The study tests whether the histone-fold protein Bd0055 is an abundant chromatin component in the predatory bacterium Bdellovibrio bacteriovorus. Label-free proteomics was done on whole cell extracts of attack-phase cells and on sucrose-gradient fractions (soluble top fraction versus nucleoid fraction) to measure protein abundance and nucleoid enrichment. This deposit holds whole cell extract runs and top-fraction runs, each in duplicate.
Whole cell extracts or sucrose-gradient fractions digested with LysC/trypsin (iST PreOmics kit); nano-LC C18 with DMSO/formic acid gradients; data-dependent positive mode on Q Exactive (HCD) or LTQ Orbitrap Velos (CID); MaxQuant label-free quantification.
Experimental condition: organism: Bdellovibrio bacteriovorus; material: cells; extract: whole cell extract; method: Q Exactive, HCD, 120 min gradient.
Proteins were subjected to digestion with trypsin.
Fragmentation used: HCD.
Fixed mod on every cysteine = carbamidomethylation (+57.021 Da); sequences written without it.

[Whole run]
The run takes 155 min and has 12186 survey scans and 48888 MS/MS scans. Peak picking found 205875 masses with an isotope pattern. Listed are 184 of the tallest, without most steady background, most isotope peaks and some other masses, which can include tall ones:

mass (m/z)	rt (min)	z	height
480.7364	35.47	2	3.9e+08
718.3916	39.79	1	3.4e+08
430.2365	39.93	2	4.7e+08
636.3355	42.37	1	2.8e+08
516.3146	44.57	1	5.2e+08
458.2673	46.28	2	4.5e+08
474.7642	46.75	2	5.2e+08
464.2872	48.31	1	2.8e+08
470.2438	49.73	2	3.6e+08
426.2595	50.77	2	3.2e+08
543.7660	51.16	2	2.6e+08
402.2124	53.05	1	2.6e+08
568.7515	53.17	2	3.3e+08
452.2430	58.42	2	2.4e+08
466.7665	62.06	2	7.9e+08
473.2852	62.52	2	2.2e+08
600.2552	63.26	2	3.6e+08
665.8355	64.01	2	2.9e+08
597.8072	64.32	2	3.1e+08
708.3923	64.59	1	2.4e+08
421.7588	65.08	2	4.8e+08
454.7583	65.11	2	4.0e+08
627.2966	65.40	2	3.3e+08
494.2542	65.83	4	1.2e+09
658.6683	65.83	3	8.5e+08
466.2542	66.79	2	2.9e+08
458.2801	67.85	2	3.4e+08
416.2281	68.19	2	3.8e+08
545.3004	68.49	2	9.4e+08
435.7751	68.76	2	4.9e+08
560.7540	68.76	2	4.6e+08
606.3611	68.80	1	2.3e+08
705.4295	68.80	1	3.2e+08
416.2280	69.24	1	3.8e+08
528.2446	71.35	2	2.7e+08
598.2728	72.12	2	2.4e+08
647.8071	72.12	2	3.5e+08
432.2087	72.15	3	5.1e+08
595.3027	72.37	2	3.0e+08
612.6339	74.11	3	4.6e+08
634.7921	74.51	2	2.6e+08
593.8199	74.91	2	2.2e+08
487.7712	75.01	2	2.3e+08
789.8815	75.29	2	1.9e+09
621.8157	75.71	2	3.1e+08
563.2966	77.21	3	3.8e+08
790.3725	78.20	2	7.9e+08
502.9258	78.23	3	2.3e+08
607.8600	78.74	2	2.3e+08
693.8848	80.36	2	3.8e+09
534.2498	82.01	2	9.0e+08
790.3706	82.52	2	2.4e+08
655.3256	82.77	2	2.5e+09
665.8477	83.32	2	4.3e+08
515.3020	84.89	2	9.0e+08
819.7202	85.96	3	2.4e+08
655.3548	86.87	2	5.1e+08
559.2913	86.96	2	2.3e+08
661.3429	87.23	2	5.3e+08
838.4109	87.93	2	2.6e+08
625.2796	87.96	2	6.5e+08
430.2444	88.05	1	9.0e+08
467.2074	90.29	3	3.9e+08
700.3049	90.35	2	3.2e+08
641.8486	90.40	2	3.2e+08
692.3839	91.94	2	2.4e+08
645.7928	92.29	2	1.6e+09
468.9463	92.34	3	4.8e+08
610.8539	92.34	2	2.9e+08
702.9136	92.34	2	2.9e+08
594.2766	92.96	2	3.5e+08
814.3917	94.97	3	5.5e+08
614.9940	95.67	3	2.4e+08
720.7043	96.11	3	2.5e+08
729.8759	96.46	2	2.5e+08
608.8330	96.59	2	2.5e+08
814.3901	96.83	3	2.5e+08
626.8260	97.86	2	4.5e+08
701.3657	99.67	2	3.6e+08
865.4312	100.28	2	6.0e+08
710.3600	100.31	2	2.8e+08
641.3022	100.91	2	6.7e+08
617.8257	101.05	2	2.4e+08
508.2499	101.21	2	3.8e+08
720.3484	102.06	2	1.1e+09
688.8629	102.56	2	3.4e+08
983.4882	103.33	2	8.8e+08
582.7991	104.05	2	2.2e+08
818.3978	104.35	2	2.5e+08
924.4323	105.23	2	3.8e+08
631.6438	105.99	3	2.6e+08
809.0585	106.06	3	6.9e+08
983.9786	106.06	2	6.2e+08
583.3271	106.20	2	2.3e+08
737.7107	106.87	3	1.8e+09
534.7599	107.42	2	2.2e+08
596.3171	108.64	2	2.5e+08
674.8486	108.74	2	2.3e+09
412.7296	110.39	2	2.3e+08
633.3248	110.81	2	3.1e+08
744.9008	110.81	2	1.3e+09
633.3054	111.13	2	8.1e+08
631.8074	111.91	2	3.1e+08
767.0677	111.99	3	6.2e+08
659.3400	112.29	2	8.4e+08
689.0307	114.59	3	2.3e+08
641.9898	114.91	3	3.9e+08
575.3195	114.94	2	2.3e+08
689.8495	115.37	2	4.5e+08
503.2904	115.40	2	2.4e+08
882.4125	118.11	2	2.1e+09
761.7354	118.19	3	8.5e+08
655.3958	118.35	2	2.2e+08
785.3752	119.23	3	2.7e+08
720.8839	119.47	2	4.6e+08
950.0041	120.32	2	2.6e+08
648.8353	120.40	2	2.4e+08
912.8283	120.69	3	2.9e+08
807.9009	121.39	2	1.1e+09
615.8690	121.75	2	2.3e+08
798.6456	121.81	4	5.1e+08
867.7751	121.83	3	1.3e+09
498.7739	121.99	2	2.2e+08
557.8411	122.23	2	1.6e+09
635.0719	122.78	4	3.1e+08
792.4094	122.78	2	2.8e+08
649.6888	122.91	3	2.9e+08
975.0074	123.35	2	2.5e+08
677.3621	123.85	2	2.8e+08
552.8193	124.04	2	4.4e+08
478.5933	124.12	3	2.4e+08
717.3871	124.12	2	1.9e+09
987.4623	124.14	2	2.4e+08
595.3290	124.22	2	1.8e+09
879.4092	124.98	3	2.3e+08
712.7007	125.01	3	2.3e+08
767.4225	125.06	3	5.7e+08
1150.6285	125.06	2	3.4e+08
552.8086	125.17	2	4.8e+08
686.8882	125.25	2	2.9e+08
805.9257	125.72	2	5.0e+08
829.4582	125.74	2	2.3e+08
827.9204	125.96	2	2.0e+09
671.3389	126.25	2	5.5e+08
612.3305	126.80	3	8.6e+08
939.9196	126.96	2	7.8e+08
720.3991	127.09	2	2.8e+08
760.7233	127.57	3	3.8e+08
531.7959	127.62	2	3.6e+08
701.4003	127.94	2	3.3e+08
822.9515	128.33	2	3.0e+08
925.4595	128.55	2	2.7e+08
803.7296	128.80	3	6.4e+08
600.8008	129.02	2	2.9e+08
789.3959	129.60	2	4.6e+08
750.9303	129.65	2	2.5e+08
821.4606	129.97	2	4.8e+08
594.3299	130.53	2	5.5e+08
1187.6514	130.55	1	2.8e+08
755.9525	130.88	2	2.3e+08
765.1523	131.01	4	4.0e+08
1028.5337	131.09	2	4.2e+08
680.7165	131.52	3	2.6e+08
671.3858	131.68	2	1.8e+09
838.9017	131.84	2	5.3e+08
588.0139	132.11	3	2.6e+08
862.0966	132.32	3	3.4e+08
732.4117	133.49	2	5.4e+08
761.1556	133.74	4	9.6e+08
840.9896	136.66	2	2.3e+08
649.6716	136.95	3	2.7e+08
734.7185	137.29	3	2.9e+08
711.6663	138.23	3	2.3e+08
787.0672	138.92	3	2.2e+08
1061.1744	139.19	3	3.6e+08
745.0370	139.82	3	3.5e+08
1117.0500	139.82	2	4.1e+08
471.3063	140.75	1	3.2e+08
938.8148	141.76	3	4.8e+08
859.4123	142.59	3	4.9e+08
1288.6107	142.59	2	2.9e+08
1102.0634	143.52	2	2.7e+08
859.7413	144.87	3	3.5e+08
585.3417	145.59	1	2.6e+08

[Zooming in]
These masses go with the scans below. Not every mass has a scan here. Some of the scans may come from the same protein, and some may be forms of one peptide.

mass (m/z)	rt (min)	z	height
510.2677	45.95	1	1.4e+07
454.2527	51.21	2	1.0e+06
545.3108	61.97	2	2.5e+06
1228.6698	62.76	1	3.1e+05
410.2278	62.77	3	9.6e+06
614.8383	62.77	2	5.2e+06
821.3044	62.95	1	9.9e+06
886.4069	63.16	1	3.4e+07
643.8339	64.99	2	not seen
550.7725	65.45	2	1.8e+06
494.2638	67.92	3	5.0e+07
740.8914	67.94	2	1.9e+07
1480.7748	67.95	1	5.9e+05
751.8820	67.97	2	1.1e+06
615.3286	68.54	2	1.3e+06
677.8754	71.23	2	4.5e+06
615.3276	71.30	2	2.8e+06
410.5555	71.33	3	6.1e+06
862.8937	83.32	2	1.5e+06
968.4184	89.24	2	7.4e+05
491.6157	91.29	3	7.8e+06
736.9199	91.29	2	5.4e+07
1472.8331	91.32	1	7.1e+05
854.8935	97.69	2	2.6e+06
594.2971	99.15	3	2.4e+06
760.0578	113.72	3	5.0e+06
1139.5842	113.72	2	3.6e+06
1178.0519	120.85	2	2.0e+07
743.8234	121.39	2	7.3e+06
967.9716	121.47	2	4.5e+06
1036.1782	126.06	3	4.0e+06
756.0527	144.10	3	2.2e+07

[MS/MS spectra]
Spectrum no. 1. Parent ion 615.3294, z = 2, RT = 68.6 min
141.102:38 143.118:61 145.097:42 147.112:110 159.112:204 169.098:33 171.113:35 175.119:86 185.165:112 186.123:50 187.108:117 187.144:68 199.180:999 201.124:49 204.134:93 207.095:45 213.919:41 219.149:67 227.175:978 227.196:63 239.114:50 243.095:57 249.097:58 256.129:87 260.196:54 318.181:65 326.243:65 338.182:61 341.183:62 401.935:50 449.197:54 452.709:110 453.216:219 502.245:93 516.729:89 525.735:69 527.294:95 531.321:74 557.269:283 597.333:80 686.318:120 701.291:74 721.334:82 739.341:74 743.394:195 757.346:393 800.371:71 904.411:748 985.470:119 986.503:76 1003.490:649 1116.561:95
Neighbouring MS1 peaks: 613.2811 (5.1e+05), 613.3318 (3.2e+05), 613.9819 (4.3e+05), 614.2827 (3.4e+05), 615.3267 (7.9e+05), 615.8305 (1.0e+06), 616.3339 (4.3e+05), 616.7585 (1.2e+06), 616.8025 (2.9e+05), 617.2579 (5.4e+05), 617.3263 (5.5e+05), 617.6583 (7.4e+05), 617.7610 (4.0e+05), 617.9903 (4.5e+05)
Peak labels: y1 +K at 147.11, y2 +G at 204.13, y5 +HTN(+0.98) at 557.27, y6 +E at 686.32, y7 +A at 757.35, y8 +F at 904.41, y8(2+) at 452.71, y9 +V at 1003.49, y9(2+) at 502.25, y10 +L at 1116.56, b2 +IL at 227.18, b3 +V at 326.24, y2-H2O at 186.12, y2-NH3 at 187.11, y7-H2O at 739.34, y9-H2O at 985.47, a2 at 199.18, internal HT at 239.11, internal VFA at 318.18
Match: ILVFAEHTN(+0.98)GK - favoured, 70%; something unlisted - outside chance, 30%

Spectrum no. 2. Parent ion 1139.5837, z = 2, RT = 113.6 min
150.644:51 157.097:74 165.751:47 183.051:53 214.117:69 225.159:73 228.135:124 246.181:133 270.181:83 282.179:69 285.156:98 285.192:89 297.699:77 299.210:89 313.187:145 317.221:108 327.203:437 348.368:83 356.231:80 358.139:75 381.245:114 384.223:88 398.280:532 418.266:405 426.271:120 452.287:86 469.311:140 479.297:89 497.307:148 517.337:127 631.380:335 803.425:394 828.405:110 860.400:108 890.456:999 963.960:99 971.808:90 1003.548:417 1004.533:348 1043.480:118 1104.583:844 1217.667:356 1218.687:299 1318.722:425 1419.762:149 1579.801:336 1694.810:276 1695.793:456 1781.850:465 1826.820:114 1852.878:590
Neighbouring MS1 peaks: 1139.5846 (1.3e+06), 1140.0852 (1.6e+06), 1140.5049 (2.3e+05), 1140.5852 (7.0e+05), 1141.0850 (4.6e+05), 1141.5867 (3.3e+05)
Peak labels: y2 +VK at 246.18, y3 +A at 317.22, y4 +T at 418.27, y5 +V at 517.34, y6 +N at 631.38, y8 +GD at 803.43, y9 +S at 890.46, y10 +I at 1003.55, y11 +T at 1104.58, y12 +L at 1217.67, y13 +T at 1318.72, y14 +T at 1419.76, y15 +C at 1579.80, y16 +D at 1694.81, y17 +S at 1781.85, y18 +A at 1852.88, b3 +LGV at 270.18, b4 +G at 327.20, b5 +V at 426.27, b6 +A at 497.31, y3-H2O at 299.21, b6-H2O at 479.30, b11-H2O at 1043.48, a6 at 469.31, internal GV at 157.10, internal NV at 214.12, internal GVA at 228.14, internal GVGV at 313.19
Match: LGVGVASDCTTLTISGDNVTAVK - secure, 99%

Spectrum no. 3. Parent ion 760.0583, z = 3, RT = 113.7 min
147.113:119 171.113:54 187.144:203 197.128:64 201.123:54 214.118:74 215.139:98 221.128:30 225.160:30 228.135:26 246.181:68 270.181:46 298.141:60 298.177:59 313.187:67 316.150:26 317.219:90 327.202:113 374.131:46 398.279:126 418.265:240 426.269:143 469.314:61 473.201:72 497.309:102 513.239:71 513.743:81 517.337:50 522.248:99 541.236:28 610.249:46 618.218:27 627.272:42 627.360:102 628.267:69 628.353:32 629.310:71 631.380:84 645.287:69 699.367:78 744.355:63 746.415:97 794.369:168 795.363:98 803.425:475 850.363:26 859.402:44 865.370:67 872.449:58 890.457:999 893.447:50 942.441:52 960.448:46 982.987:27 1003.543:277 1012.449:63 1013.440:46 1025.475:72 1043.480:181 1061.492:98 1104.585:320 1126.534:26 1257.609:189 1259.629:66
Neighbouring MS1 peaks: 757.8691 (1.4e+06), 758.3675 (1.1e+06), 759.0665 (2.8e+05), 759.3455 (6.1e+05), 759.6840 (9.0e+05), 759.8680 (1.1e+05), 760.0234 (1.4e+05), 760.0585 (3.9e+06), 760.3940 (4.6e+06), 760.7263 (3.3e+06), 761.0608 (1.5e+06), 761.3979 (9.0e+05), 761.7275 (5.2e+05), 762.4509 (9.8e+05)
Same neutral mass as scan 2, at another charge and at about the same time. Shared peaks include scan 2's y3, y4, y5, y6, y8, y9, y10 and y11.
Peak labels: y1 +K at 147.11, y2 +V at 246.18, y3 +A at 317.22, y4 +T at 418.27, y5 +V at 517.34, y6 +N at 631.38, y8 +GD at 803.43, y9 +S at 890.46, y10 +I at 1003.54, y11 +T at 1104.59, b2 +LG at 171.11, b3 +V at 270.18, b4 +G at 327.20, b5 +V at 426.27, b6 +A at 497.31, b8 +SD at 699.37, b9 +C at 859.40, b10 +T at 960.45, b11 +T at 1061.49, y4-NH3(2+) at 201.12, y9-H2O at 872.45, b10-H2O at 942.44, b11-H2O at 1043.48, b13-H2O at 1257.61, a5 at 398.28, a6 at 469.31, internal TL-CO at 187.14, internal TL-H2O at 197.13, internal NV at 214.12, internal TL at 215.14, internal GVA at 228.14, internal GVGV at 313.19, internal SGDN at 374.13
Match: LGVGVASDCTTLTISGDNVTAVK - secure, 99%

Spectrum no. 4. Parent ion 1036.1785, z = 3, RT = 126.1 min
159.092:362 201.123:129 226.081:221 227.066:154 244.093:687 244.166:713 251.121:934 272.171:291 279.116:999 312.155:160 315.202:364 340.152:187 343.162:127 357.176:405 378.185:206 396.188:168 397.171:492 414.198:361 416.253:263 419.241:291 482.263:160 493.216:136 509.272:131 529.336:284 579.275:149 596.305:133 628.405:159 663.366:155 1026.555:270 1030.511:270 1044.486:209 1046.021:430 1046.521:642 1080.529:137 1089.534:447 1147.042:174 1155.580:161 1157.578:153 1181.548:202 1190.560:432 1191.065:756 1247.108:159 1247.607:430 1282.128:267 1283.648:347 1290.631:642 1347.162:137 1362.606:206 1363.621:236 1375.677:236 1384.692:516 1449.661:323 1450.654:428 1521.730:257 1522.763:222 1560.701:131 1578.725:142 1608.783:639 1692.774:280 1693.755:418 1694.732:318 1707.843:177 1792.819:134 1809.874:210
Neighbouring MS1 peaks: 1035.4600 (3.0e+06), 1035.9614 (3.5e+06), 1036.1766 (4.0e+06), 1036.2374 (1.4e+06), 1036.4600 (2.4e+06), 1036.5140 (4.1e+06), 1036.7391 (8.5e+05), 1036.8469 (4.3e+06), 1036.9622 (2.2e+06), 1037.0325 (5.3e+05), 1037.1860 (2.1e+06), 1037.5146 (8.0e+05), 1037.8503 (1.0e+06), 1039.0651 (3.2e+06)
Peak labels: y2 +PR at 272.17, y3 +F at 419.24, y5 +ML at 663.37, y8 +SYI at 1026.56, y9 +E at 1155.58, y10 +Q at 1283.65, y11 +T at 1384.69, y13 +SH at 1608.78, y14 +V at 1707.84, y18(2+) at 1046.02, y19(2+) +S at 1089.53, y20(2+) +D at 1147.04, y21(2+) +S at 1190.56, y22(2+) +I at 1247.11, y23(2+) +S at 1290.63, y24(2+) +I at 1347.16, y25(2+) +G at 1375.68, b2 +QD at 244.09, b3 +I at 357.18, b4 +G at 414.20, y19-H2O(2+) at 1080.53, y21-H2O(2+) at 1181.55, b2-H2O at 226.08, b2-NH3 at 227.07, b3-NH3 at 340.15, b4-H2O at 396.19, b4-NH3 at 397.17, b5-H2O at 509.27, b6-H2O at 596.31, precursor-NH3(3+) at 1030.51, internal IS at 201.12, y18(2+) isotope at 1046.52, y21(2+) isotope at 1191.07, y22(2+) isotope at 1247.61
Match: QDIGISISDSPNATVSHTQESYIMLFPR - secure, 99%

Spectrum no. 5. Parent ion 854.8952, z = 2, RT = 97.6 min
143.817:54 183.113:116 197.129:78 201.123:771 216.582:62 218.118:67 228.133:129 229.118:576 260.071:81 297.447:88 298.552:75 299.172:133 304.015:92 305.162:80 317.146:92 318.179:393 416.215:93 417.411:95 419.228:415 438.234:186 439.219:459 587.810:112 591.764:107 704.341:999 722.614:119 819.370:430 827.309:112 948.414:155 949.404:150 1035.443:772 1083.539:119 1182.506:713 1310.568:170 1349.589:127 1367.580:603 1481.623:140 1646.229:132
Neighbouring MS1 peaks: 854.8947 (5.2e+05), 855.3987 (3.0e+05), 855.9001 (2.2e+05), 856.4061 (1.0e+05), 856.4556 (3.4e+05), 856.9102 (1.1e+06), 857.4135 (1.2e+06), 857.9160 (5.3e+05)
Peak labels: y4 at 318.18, y5 +T at 419.23, y8 +GPM at 704.34, y9 +D at 819.37, y10 +E at 948.41, y11 +S at 1035.44, y12 +F at 1182.51, y12(2+) at 591.76, y14 +GA at 1310.57, y15 +G at 1367.58, b2 +EV at 229.12, y15-H2O at 1349.59, b5-H2O at 438.23, a2 at 201.12, internal IGG at 228.13, internal IGGA at 299.17
Match: EVIGGAFSEDGPMTGGGK - secure, 99%

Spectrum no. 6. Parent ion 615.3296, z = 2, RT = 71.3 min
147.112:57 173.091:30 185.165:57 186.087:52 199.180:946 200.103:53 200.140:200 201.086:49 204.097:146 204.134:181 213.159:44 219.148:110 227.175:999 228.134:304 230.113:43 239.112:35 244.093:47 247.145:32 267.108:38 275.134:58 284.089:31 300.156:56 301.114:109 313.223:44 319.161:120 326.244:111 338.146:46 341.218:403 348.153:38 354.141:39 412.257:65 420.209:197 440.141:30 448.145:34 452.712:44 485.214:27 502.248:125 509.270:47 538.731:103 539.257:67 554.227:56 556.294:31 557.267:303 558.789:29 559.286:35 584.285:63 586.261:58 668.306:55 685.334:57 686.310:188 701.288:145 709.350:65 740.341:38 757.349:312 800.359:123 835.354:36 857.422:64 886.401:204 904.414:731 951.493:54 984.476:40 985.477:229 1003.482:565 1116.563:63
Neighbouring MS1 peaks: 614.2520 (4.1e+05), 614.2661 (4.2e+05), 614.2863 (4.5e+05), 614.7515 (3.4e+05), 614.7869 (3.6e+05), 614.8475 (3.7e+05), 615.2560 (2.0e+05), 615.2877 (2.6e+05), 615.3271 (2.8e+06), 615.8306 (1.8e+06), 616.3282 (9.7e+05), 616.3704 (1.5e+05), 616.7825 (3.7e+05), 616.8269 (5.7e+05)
Peak labels: y1 +K at 147.11, y2 +G at 204.13, y3 +N(+0.98) at 319.16, y4 +T at 420.21, y5 +H at 557.27, y6 +E at 686.31, y7 +A at 757.35, y8 +F at 904.41, y8(2+) at 452.71, y9 +V at 1003.48, y9(2+) at 502.25, y10 +L at 1116.56, y10(2+) at 558.79, b2 +IL at 227.18, b3 +V at 326.24, y5-H2O at 539.26, y6-H2O at 668.31, y8-H2O at 886.40, y9-H2O at 985.48, a2 at 199.18, internal AE-CO at 173.09, internal LV-CO at 185.17, internal AE at 201.09, internal LV at 213.16, internal VF-CO at 219.15, internal HT at 239.11, internal VF at 247.15, internal EH at 267.11, internal AEH at 338.15, internal FAE at 348.15, internal HTN(+0.98) at 354.14, internal FAEH at 485.21, y10(2+) isotope at 559.29
Match: ILVFAEHTN(+0.98)GK - secure, 99%

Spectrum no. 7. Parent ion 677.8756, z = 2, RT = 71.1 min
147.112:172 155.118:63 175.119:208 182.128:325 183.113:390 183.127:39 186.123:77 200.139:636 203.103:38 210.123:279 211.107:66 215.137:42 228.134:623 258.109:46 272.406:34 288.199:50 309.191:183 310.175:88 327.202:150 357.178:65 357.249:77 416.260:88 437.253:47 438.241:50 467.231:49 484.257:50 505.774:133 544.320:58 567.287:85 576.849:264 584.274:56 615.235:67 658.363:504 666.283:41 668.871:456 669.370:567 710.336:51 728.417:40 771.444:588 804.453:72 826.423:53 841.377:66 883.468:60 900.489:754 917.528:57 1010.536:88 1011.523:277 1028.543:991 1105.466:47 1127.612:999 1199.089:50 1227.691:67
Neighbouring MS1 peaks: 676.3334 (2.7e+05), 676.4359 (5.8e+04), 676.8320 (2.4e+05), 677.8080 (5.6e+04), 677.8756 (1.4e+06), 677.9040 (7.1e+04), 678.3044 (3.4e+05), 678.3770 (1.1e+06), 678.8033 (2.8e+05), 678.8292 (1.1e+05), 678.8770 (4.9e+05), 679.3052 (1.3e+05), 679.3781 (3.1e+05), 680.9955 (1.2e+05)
Peak labels: y1 +R at 175.12, y2 +I at 288.20, y3 +Q at 416.26, y4 +Q at 544.32, y5 +N at 658.36, y6 +L at 771.44, y7 +E at 900.49, y8 +Q at 1028.54, y9 +V at 1127.61, b2 +QV at 228.13, b3 +V at 327.20, y7-NH3 at 883.47, y8-H2O at 1010.54, y8-NH3 at 1011.52, y8-H2O(2+) at 505.77, b2-H2O at 210.12, b2-NH3 at 211.11, b3-H2O at 309.19, b3-NH3 at 310.18, b4-H2O at 437.25, a2 at 200.14, precursor-H2O(2+) at 668.87, internal QE at 258.11, internal VQE at 357.18, precursor-H2O(2+) isotope at 669.37
Match: QVVQELNQQIR - secure, 99%

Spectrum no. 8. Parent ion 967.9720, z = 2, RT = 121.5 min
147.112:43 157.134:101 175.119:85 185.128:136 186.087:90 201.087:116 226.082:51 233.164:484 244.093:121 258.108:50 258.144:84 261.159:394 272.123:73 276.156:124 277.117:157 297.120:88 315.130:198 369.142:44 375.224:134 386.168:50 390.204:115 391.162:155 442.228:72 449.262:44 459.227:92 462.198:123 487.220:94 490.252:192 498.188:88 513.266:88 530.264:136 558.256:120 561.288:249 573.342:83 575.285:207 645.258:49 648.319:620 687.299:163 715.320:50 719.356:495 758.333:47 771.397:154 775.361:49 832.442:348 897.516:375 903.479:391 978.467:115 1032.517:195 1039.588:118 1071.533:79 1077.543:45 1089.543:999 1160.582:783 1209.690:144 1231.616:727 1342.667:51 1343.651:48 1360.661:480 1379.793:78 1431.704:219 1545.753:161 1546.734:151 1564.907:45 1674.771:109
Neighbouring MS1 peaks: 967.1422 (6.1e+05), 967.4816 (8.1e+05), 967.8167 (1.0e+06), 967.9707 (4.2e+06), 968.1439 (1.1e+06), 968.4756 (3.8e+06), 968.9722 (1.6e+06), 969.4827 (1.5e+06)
Peak labels: y1 +K at 147.11, y2 +E at 276.16, y3 +V at 375.22, y4 +D at 490.25, y5 +A at 561.29, y6 +S at 648.32, y7 +A at 719.36, y8 +L at 832.44, y9 +A at 903.48, y10 +E at 1032.52, y11 +G at 1089.54, y12 +A at 1160.58, y13 +A at 1231.62, y14 +E at 1360.66, y15 +A at 1431.70, y16 +N at 1545.75, y17 +E at 1674.77, b2 +LF at 261.16, b3 +E at 390.20, b5 +NA at 575.29, b7 +EA at 775.36, y2-H2O at 258.14, y11-H2O at 1071.53, y14-H2O at 1342.67, y14-NH3 at 1343.65, b4-NH3 at 487.22, b5-NH3 at 558.26, b6-NH3 at 687.30, b7-NH3 at 758.33, a2 at 233.16, internal AL-CO at 157.13, internal AL at 185.13, internal NA at 186.09, internal AE at 201.09, internal EN-H2O at 226.08, internal EN at 244.09, internal AGE at 258.11, internal AEA at 272.12, internal FE at 277.12, internal ENA-H2O at 297.12, internal ENA at 315.13, internal NAEA at 386.17, internal FEN at 391.16, internal FENA at 462.20
Match: LFENAEAAGEALASADVEK - secure, 99%

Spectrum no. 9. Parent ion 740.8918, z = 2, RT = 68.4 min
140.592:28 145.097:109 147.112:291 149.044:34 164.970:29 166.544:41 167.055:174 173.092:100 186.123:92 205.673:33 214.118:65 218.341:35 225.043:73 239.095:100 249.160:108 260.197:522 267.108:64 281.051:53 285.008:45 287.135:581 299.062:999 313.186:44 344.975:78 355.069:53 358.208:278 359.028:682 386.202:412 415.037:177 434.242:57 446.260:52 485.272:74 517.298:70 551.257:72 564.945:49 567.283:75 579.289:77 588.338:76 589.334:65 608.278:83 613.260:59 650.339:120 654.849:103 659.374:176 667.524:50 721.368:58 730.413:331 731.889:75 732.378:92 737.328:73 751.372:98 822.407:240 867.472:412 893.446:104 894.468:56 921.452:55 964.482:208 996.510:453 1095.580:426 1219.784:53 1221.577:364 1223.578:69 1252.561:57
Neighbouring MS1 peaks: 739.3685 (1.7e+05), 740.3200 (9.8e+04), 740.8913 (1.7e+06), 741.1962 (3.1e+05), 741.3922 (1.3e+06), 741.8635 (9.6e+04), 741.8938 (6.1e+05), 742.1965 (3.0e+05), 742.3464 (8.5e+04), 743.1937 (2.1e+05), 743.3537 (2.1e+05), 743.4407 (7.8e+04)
Peak labels: y1 +K at 147.11, y2 +L at 260.20, y4 +AD at 446.26, y5 +A at 517.30, y6 +A at 588.34, y7 +A at 659.37, y8 +A at 730.41, y9 +H at 867.47, y9(2+) at 434.24, y10 +E at 996.51, y11 +V at 1095.58, y13(2+) +NV at 654.85, b2 +TA at 173.09, b3 +N at 287.14, b4 +V at 386.20, b5 +V at 485.27, b7 +EH at 751.37, b8 +A at 822.41, b9 +A at 893.45, b10 +A at 964.48, b13 +AAD at 1221.58, a2 at 145.10, a4 at 358.21, precursor-H2O(2+) at 731.89, precursor-NH3(2+) at 732.38, internal NV-CO at 186.12, internal NV at 214.12, internal EH at 267.11, internal NVV at 313.19
Match: TANVVEHAAAAADLK - secure, 99%

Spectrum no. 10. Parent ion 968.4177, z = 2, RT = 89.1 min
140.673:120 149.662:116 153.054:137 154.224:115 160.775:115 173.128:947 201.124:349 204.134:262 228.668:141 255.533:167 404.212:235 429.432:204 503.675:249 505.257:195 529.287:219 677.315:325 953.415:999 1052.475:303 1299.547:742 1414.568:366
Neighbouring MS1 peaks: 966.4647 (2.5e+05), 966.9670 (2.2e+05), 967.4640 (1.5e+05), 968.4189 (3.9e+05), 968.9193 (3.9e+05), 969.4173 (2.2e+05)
Peak labels: y2 +GK at 204.13, y4 +AE at 404.21, y5 +T at 505.26, y7 +GD at 677.32, y9 +FE at 953.42, y10 +V at 1052.48, y12 +SC at 1299.55, y13 +D at 1414.57, b2 +TV at 201.12, a2 at 173.13
Match: TVGTYDSCVFEGDTAEGK - secure, 99%

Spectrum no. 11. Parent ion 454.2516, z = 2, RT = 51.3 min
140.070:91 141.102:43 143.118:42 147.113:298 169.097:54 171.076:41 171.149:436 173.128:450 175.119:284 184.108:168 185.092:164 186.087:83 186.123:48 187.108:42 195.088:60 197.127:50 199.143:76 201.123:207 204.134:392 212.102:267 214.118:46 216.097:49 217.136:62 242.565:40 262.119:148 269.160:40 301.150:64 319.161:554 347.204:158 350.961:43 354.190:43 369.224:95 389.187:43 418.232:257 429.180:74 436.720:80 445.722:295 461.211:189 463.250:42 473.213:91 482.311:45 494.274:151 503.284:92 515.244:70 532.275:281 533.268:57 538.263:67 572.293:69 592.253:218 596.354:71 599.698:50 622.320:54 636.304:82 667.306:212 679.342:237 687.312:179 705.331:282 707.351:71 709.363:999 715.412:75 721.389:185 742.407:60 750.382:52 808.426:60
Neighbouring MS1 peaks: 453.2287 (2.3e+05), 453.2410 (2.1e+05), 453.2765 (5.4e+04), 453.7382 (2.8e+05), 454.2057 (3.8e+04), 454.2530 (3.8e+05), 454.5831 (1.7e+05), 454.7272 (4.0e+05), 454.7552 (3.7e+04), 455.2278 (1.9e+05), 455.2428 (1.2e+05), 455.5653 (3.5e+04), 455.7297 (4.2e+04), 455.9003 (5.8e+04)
Peak labels: y1 +R at 175.12, y3 +TA at 347.20, y4 +F at 494.27, y5 +Q at 622.32, y6 +S at 709.36, y7 +V at 808.43, b2 +VV at 199.14, a2 at 171.15
Match: VVSQFTAR - secure, 99%

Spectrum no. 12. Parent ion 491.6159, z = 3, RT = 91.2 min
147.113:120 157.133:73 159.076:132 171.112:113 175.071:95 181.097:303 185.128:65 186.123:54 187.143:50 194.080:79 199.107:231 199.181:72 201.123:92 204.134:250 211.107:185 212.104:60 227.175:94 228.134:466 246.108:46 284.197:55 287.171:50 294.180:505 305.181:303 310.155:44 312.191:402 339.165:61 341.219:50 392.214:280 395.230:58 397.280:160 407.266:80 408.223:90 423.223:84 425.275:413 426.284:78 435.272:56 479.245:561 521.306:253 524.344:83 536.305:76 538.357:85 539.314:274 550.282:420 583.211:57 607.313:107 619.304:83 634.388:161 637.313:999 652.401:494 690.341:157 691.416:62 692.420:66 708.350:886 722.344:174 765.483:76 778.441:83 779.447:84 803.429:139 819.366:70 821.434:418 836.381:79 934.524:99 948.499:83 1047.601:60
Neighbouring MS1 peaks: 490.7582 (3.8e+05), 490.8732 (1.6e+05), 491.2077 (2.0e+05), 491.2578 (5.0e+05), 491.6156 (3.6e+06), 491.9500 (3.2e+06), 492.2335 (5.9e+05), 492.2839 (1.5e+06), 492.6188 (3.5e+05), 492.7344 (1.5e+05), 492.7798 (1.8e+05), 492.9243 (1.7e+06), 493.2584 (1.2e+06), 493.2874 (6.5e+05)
Peak labels: y1 +K at 147.11, y2 +G at 204.13, y3 +T at 305.18, y4 +S at 392.21, y5 +S at 479.25, y6 +A at 550.28, y7 +S at 637.31, y8 +A at 708.35, y9 +L at 821.43, y10 +I at 934.52, y11 +I at 1047.60, b2 +VQ at 228.13, b5 +PTI at 539.31, b6 +I at 652.40, b7 +L at 765.48, y2-H2O at 186.12, y3-H2O at 287.17, y7-H2O at 619.30, y7-H2O(2+) at 310.16, y8-H2O at 690.34, y9-H2O at 803.43, b2-NH3 at 211.11, b4-H2O at 408.22, b5-H2O at 521.31, b6-H2O at 634.39, internal LA-CO at 157.13, internal AS at 159.08, internal PT-CO at 171.11, internal SS at 175.07, internal PT-H2O at 181.10, internal LA at 185.13, internal PT at 199.11, internal II-CO at 199.18, internal II at 227.18, internal SAS at 246.11, internal PTI-H2O at 294.18, internal PTI at 312.19, internal PTII at 425.28, internal PTIIL at 538.36
Match: VQPTIILASASSTGK - secure, 99%

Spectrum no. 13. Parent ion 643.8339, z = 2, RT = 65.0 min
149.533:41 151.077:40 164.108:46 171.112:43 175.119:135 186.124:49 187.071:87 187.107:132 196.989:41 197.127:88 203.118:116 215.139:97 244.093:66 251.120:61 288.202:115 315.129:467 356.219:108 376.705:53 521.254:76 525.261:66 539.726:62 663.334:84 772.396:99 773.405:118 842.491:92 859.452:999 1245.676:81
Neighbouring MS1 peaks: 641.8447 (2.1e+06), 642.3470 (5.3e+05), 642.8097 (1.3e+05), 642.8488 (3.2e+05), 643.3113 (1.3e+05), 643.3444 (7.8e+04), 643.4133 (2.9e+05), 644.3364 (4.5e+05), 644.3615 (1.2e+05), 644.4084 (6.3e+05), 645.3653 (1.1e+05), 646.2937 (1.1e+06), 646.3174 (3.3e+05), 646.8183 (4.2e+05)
Peak labels: y5 at 521.25, y7 +AA at 663.33, y9 +PV at 859.45, b2 +AN(+0.98) at 187.07, b3 +Q at 315.13, b5 +LP at 525.26, internal VA at 171.11, internal PV at 197.13, internal N(+0.98)Q at 244.09
Match: AN(+0.98)QLPVAAADTSK - secure, 98%

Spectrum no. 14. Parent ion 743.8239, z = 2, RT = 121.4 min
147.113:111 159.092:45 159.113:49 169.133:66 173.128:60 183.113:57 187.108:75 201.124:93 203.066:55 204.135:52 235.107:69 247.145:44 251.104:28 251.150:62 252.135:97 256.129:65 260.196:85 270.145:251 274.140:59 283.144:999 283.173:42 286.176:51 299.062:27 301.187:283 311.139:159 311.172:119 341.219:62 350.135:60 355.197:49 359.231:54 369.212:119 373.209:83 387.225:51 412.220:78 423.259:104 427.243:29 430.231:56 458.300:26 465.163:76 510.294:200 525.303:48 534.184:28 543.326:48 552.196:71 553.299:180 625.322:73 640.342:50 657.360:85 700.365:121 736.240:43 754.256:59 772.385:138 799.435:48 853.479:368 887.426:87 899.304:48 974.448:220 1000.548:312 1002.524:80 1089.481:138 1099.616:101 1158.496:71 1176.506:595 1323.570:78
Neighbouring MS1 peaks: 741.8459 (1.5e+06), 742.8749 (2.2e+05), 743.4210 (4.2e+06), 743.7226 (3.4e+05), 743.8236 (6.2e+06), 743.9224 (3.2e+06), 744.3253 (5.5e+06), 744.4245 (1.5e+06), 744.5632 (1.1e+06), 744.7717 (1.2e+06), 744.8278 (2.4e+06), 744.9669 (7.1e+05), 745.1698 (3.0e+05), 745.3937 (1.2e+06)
Peak labels: y1 +K at 147.11, y2 +L at 260.20, y3 +Y at 423.26, y4 +S at 510.29, y5 +D at 625.32, y6 +F at 772.39, y7 +D at 887.43, y8 +S at 974.45, y9 +D at 1089.48, y10 +S at 1176.51, y11 +F at 1323.57, b2 +YF at 311.14, y10-H2O at 1158.50, a2 at 283.14, internal SD at 203.07, internal FS at 235.11, internal SY at 251.10, internal FSD at 350.14, internal DSDF at 465.16
Match: YFSDSDFDSYLK - secure, 99%
Probable second peptide in the scan: LSSVVFPVNIEPGK (2+, m/z 743.42): b2 at 201.12, y2 at 204.14, y3 at 301.19, b4 at 387.23, y4 at 430.23, y6 at 657.36, y8 at 853.48, y9 at 1000.55, y10 at 1099.62

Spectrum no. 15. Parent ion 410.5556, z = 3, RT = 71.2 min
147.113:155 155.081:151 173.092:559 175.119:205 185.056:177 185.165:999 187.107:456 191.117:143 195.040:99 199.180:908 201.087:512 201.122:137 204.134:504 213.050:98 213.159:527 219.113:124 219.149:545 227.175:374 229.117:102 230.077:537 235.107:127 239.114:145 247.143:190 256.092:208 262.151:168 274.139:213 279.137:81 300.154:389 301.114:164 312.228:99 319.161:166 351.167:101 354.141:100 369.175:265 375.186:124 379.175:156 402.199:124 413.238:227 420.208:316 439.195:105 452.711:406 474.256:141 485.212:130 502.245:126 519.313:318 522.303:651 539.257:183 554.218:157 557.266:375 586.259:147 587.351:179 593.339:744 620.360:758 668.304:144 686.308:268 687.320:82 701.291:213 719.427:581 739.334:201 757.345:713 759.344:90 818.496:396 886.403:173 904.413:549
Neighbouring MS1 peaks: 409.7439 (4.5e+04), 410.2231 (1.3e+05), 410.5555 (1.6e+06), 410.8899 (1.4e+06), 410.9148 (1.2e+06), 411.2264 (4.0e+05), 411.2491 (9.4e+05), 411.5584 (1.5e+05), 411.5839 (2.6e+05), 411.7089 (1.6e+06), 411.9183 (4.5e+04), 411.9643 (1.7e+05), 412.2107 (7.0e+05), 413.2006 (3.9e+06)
The same neutral mass as scan 6, at another charge and at about the same time. Shared peaks include scan 6's y3, y4, y5, y6, y7, y8, y8(2+) and y9(2+).
Peak labels: y1 +K at 147.11, y2 +G at 204.13, y3 +N(+0.98) at 319.16, y4 +T at 420.21, y5 +H at 557.27, y5(2+) at 279.14, y6 +E at 686.31, y7 +A at 757.35, y7(2+) at 379.18, y8 +F at 904.41, y8(2+) at 452.71, y9(2+) +V at 502.25, b2 +IL at 227.18, y2-NH3 at 187.11, y4-H2O at 402.20, y5-H2O at 539.26, y6-H2O at 668.30, y7-H2O at 739.33, y8-H2O at 886.40, a2 at 199.18, internal HTN(+0.98) at 354.14, internal AEHT at 439.20, internal FAEH at 485.21
Match: ILVFAEHTN(+0.98)GK - secure, 99%

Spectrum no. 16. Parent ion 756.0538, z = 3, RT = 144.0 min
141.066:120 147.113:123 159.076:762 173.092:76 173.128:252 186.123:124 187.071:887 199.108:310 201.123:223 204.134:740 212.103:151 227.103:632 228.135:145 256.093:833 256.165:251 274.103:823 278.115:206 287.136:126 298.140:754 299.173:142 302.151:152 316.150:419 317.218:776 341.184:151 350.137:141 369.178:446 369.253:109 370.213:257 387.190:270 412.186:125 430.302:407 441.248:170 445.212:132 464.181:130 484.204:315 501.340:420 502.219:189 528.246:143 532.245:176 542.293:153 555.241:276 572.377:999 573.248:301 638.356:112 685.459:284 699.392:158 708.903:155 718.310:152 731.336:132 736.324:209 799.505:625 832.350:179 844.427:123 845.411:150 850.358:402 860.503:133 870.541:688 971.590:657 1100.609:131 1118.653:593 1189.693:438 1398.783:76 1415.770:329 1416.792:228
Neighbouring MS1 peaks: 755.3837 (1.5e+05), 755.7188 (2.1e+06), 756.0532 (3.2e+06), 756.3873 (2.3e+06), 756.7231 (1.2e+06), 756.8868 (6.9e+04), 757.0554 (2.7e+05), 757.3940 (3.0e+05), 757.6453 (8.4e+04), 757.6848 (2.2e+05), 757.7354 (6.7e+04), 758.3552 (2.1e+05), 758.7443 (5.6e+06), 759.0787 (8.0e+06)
Peak labels: y1 +K at 147.11, y2 +G at 204.13, y3 +I at 317.22, y4 +I at 430.30, y5 +A at 501.34, y6 +A at 572.38, y7 +I at 685.46, y8 +N at 799.51, y9 +A at 870.54, y10 +T at 971.59, y11 +F at 1118.65, y12 +A at 1189.69, b2 +DA at 187.07, b3 +S at 274.10, b4 +L at 387.19, b5 +D at 502.22, b6 +A at 573.25, b8 +YN at 850.36, y2-H2O at 186.12, y14-H2O(2+) at 699.39, b3-H2O at 256.09, b4-H2O at 369.18, b5-H2O at 484.20, b6-H2O at 555.24, b7-H2O at 718.31, b8-H2O at 832.35, a2 at 159.08, internal TA at 173.09, internal SL-CO at 173.13, internal PE-CO at 199.11, internal SL at 201.12, internal NP at 212.10, internal PE at 227.10, internal NI at 228.14, internal IAA at 256.17, internal YN at 278.12, internal TAN at 287.14, internal PEA at 298.14, internal ANI at 299.17, internal SLD at 316.15, internal DAY at 350.14, internal IAAI at 369.25, internal NPEA at 412.19, internal PEAF at 445.21, internal DAYN at 464.18
Match: DASLDAYNPEAFTANIAAIIGK via the M+1 peak - secure, 99%

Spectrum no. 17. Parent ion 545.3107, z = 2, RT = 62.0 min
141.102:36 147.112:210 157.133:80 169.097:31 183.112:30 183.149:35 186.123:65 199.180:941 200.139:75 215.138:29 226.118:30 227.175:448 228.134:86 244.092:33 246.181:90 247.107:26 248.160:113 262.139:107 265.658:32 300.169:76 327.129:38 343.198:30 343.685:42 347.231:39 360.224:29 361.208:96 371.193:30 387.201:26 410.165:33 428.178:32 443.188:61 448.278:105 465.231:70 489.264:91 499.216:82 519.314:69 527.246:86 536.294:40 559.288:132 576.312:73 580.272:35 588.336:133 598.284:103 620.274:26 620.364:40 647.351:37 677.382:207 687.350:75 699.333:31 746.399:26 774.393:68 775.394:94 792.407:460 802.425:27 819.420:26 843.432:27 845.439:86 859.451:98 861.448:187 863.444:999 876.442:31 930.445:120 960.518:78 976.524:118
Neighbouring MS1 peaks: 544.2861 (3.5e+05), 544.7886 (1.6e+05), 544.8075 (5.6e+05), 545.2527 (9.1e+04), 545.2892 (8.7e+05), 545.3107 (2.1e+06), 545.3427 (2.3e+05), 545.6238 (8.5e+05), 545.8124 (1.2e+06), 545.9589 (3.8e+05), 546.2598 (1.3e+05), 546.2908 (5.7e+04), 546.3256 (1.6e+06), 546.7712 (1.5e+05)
Peak labels: y1 +K at 147.11, y2 +T at 248.16, y3 +V at 347.23, y4 +T at 448.28, y5 +A at 519.31, y6 +T at 620.36, y7 +G at 677.38, y8 +N(+0.98) at 792.41, y9 +A at 863.44, y10 +L at 976.52, b2 +LL at 227.18, y8-H2O at 774.39, y9-H2O at 845.44, a2 at 199.18, internal AN(+0.98)G at 244.09
Match: LLAN(+0.98)GTATVTK - secure, 99%

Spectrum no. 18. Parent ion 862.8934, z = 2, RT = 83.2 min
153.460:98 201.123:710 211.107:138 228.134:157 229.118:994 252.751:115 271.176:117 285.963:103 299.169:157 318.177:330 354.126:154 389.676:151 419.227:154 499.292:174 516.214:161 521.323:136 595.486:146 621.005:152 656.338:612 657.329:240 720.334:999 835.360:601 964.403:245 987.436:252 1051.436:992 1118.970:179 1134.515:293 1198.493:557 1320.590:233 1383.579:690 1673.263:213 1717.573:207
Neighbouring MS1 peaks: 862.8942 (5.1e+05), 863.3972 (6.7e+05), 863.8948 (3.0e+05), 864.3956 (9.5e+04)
Compared with scan 5, the neutral mass is about 16.00 Da heavier. Shared peaks include that scan's b2, y4 and y5. Shifted by that mass: that scan's y8 to 720.33, y9 to 835.36, y10 to 964.40, y11 to 1051.44, y12 to 1198.49.
Peak labels: y4 at 318.18, y5 +T at 419.23, y8 +GPM(+15.99) at 720.33, y9 +D at 835.36, y10 +E at 964.40, y11 +S at 1051.44, y12 +F at 1198.49, y15 +GGA at 1383.58, b2 +EV at 229.12, b2-H2O at 211.11, b7-H2O at 656.34, b10-H2O at 987.44, a2 at 201.12, internal IGG at 228.13, internal IGGA at 299.17
Match: EVIGGAFSEDGPM(+15.99)TGGGK - secure, 99%

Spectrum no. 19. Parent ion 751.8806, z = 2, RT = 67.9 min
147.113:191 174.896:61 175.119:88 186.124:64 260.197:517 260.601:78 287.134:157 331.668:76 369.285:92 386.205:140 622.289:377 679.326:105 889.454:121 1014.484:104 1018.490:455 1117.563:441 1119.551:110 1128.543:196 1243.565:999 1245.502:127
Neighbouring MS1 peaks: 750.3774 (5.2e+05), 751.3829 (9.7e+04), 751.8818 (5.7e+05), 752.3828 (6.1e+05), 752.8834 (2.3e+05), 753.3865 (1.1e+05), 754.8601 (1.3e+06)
Peak labels: y1 +K at 147.11, y2 +L at 260.20, y9 at 889.45, y10 +E at 1018.49, y11 +V at 1117.56, b3 +TAN at 287.13, b4 +V at 386.21, b13 at 1243.57, b13(2+) at 622.29
Match: TANVVEHAAAAADLK plus a sodium ion in place of a proton (+21.982 Da), site not determined - uncertain, 40%; something unlisted - uncertain, 60%

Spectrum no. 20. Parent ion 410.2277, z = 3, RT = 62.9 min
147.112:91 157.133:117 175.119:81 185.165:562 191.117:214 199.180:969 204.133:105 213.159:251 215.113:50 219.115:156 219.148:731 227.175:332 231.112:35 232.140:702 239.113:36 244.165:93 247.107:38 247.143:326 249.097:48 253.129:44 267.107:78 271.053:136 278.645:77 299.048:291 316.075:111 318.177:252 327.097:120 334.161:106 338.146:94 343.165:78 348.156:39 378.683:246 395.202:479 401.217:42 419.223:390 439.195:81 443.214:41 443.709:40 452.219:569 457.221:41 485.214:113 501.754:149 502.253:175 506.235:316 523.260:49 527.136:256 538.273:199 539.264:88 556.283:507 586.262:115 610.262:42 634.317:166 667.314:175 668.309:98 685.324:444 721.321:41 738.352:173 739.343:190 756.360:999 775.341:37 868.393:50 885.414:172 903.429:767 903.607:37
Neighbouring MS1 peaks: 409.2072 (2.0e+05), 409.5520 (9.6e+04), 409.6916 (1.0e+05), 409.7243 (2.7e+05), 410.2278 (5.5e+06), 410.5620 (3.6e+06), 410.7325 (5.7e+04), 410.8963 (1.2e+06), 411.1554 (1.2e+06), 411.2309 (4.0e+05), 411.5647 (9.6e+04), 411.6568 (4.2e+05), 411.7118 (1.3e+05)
Compared with scan 6, this peptide measures about 0.98 Da lighter. The peaks in common include that scan's b2, y1 and y2. Moved by the same mass: that scan's y3 to 318.18, y4 to 419.22, y5 to 556.28, y6 to 685.32, y7 to 756.36.
Peak labels: y1 +K at 147.11, y2 +G at 204.13, y3 +N at 318.18, y4 +T at 419.22, y5 +H at 556.28, y5(2+) at 278.65, y6 +E at 685.32, y6(2+) at 343.17, y7 +A at 756.36, y7(2+) at 378.68, y8 +F at 903.43, y8(2+) at 452.22, y9(2+) +V at 501.75, b2 +IL at 227.18, y4-H2O at 401.22, y5-H2O at 538.27, y6-H2O at 667.31, y6-H2O(2+) at 334.16, y7-H2O at 738.35, y7-NH3 at 739.34, y8-H2O at 885.41, y8-H2O(2+) at 443.21, y8-NH3(2+) at 443.71, a2 at 199.18, internal LV-CO at 185.17, internal LV at 213.16, internal VF-CO at 219.15, internal HT at 239.11, internal VF at 247.14, internal EH-H2O at 249.10, internal EH at 267.11, internal AEH at 338.15, internal FAE at 348.16, internal AEHT at 439.20, internal FAEH at 485.21, y9(2+) isotope at 502.25
Match: ILVFAEHTNGK - secure, 99%

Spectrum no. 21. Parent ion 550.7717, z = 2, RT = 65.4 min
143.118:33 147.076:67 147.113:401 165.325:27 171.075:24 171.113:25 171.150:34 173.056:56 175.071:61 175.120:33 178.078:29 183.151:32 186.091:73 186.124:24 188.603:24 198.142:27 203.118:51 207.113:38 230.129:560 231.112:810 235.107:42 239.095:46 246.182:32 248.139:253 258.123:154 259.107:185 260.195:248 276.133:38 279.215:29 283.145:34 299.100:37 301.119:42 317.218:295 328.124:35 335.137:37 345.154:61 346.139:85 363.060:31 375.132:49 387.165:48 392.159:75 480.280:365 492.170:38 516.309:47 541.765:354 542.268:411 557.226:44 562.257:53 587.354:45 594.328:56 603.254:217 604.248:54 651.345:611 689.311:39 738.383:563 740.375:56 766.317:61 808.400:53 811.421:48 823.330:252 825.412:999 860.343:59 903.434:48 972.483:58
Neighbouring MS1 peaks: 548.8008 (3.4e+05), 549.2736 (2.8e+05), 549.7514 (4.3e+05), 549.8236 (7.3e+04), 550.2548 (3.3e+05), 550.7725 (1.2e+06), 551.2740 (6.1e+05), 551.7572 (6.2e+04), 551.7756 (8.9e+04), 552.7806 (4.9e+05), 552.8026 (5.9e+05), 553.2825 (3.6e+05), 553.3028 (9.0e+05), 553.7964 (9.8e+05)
Peak labels: y1 +K at 147.11, y2 +L at 260.20, y3 +G at 317.22, y4 +Y at 480.28, y5 +N at 594.33, y6 +G at 651.35, y7 +S at 738.38, y8 +S at 825.41, y9 +F at 972.48, b2 +QF at 276.13, b2-H2O at 258.12, b2-NH3 at 259.11, b3-H2O at 345.15, b3-NH3 at 346.14, b6-H2O at 603.25, b7-H2O at 766.32, b8-H2O at 823.33, a2 at 248.14, precursor-H2O(2+) at 541.77, precursor-NH3(2+) at 542.27, internal GL-CO at 143.12, internal SS-CO at 147.08, internal GL at 171.11, internal SS at 175.07, internal FS-CO at 207.11, internal FS at 235.11, internal GNY at 335.14, internal GNYG at 392.16
Match: QFSSGNYGLK - secure, 99%

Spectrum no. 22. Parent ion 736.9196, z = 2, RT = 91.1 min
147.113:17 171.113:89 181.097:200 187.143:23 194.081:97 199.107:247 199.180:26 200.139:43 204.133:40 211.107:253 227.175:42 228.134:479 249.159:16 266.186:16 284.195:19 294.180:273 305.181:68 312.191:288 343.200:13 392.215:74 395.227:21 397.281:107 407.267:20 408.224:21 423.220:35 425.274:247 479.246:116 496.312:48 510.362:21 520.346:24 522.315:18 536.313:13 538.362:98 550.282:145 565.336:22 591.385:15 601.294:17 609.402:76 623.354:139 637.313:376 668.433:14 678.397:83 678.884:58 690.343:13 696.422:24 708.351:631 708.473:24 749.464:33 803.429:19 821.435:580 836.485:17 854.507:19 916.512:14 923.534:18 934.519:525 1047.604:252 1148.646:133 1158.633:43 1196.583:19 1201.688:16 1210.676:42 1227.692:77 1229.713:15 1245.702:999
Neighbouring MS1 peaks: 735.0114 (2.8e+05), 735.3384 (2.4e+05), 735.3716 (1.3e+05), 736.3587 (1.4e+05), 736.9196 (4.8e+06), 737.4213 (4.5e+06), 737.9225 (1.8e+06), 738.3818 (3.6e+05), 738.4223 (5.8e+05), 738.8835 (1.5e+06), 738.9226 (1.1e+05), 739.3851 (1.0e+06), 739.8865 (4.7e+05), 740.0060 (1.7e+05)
Same neutral mass as scan 12, at another charge and at about the same time. The peaks in common include that scan's y4, y5, y6, y7, y8, y9, y10 and y11.
Peak labels: y1 +K at 147.11, y2 +G at 204.13, y3 +T at 305.18, y4 +S at 392.22, y5 +S at 479.25, y6 +A at 550.28, y7 +S at 637.31, y8 +A at 708.35, y9 +L at 821.44, y10 +I at 934.52, y11 +I at 1047.60, y12 +T at 1148.65, y13 +P at 1245.70, y13(2+) at 623.35, b2 +VQ at 228.13, y8-H2O at 690.34, y9-H2O at 803.43, y10-H2O at 916.51, y13-H2O at 1227.69, b2-NH3 at 211.11, b4-H2O at 408.22, a2 at 200.14, internal PT-CO at 171.11, internal PT-H2O at 181.10, internal PT at 199.11, internal II-CO at 199.18, internal II at 227.18, internal PTI-H2O at 294.18, internal PTI at 312.19, internal LASA at 343.20, internal PTII at 425.27, internal PTIIL at 538.36
Match: VQPTIILASASSTGK - secure, 99%

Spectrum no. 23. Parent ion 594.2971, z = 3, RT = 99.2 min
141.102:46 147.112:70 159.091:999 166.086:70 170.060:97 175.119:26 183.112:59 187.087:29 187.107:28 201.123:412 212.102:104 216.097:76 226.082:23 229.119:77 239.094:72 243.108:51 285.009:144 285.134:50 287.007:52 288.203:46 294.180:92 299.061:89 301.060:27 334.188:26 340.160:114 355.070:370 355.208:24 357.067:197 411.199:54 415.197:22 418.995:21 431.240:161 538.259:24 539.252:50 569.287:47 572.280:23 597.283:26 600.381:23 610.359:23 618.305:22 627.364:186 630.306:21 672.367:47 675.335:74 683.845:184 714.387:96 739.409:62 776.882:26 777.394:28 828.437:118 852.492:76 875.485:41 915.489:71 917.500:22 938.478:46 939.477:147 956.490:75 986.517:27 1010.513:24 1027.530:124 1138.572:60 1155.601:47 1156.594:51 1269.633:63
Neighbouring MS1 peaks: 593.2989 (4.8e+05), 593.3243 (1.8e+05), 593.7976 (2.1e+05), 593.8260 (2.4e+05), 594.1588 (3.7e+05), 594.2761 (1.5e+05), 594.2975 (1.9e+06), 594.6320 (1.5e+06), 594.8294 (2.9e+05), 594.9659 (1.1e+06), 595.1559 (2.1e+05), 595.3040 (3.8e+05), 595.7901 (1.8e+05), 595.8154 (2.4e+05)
Peak labels: y1 +K at 147.11, y2 +F at 294.18, y3 +H at 431.24, y5 +PV at 627.36, y6 +S at 714.39, y7 +N at 828.44, y8 +Q at 956.49, y9 +A at 1027.53, y10 +Q at 1155.60, y11 +N at 1269.63, y12(2+) +P at 683.85, y13(2+) +W at 776.88, b2 +DL at 229.12, b3 +W at 415.20, y8-H2O at 938.48, y8-NH3 at 939.48, y9-NH3 at 1010.51, y10-NH3 at 1138.57, y10-H2O(2+) at 569.29, y12-NH3(2+) at 675.34, a2 at 201.12, internal PN at 212.10, internal NQ at 243.11, internal HF at 285.13, internal PVH at 334.19, internal PNQ at 340.16, internal PNQA at 411.20, W immonium at 159.09, y10 isotope at 1156.59
Match: DLWPNQAQNSPVHFK - secure, 99%

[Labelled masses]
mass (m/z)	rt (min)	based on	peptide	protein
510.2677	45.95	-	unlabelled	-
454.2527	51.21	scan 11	VVSQFTAR	Uncharacterized protein (Q6MKF1)
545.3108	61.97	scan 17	LLAN(+0.98)GTATVTK	Uncharacterized protein (Q6MKF1)
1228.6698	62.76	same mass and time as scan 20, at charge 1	ILVFAEHTNGK	etfA
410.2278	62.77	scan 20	ILVFAEHTNGK	etfA
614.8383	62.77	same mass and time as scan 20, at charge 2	ILVFAEHTNGK	etfA
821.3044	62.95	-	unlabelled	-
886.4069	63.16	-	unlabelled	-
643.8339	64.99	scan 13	AN(+0.98)QLPVAAADTSK	etfA
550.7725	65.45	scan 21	QFSSGNYGLK	Uncharacterized protein (Q6MKF1)
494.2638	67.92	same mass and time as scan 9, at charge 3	TANVVEHAAAAADLK	etfA
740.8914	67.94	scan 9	TANVVEHAAAAADLK	etfA
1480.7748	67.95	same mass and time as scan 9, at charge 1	TANVVEHAAAAADLK	etfA
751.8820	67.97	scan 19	TANVVEHAAAAADLK, carrying a sodium ion in place of a proton (+21.982 Da) at an undetermined site (only a guess)	etfA, if the peptide is right
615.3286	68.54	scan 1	ILVFAEHTN(+0.98)GK (uncertain)	etfA, if the peptide is right
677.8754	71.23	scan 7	QVVQELNQQIR	Uncharacterized protein (Q6MKF1)
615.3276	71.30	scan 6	ILVFAEHTN(+0.98)GK	etfA
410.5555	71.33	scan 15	ILVFAEHTN(+0.98)GK	etfA
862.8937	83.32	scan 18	EVIGGAFSEDGPM(+15.99)TGGGK	Uncharacterized protein (Q6MKF1)
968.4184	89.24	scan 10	TVGTYDSCVFEGDTAEGK	Uncharacterized protein (Q6MKF1)
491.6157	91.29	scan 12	VQPTIILASASSTGK	etfA
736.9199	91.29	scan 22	VQPTIILASASSTGK	etfA
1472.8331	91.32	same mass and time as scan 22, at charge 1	VQPTIILASASSTGK	etfA
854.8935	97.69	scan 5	EVIGGAFSEDGPMTGGGK	Uncharacterized protein (Q6MKF1)
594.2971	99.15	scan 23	DLWPNQAQNSPVHFK	Uncharacterized protein (Q6MKF1)
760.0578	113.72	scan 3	LGVGVASDCTTLTISGDNVTAVK	etfA
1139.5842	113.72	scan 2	LGVGVASDCTTLTISGDNVTAVK	etfA
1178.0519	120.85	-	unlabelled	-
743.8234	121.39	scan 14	YFSDSDFDSYLK	Uncharacterized protein (Q6MKF1)
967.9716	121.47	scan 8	LFENAEAAGEALASADVEK	Uncharacterized protein (Q6MKF1)
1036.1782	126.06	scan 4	QDIGISISDSPNATVSHTQESYIMLFPR	Uncharacterized protein (Q6MKF1)
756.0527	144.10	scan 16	DASLDAYNPEAFTANIAAIIGK via the M+1 peak	etfA

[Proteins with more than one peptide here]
- Scans 2, 3, 6, 9, 12, 13, 15, 16, 20 and 22: 6 peptides of Electron transfer flavoprotein subunit alpha (etfA, Q6MRQ3). These scans cover residues 4-14, 62-98, 108-130 and 155-182 of its 322 residues. Scans 1 and 19 may belong here too.
- Scans 4, 5, 7, 8, 10, 11, 14, 17, 18, 21 and 23: 10 peptides of Uncharacterized protein (Bd2443, Q6MKF1). These scans cover residues 114-123, 149-167, 193-203, 236-243, 270-287, 319-346, 377-394, 421-431 and 442-468 of its 475 residues.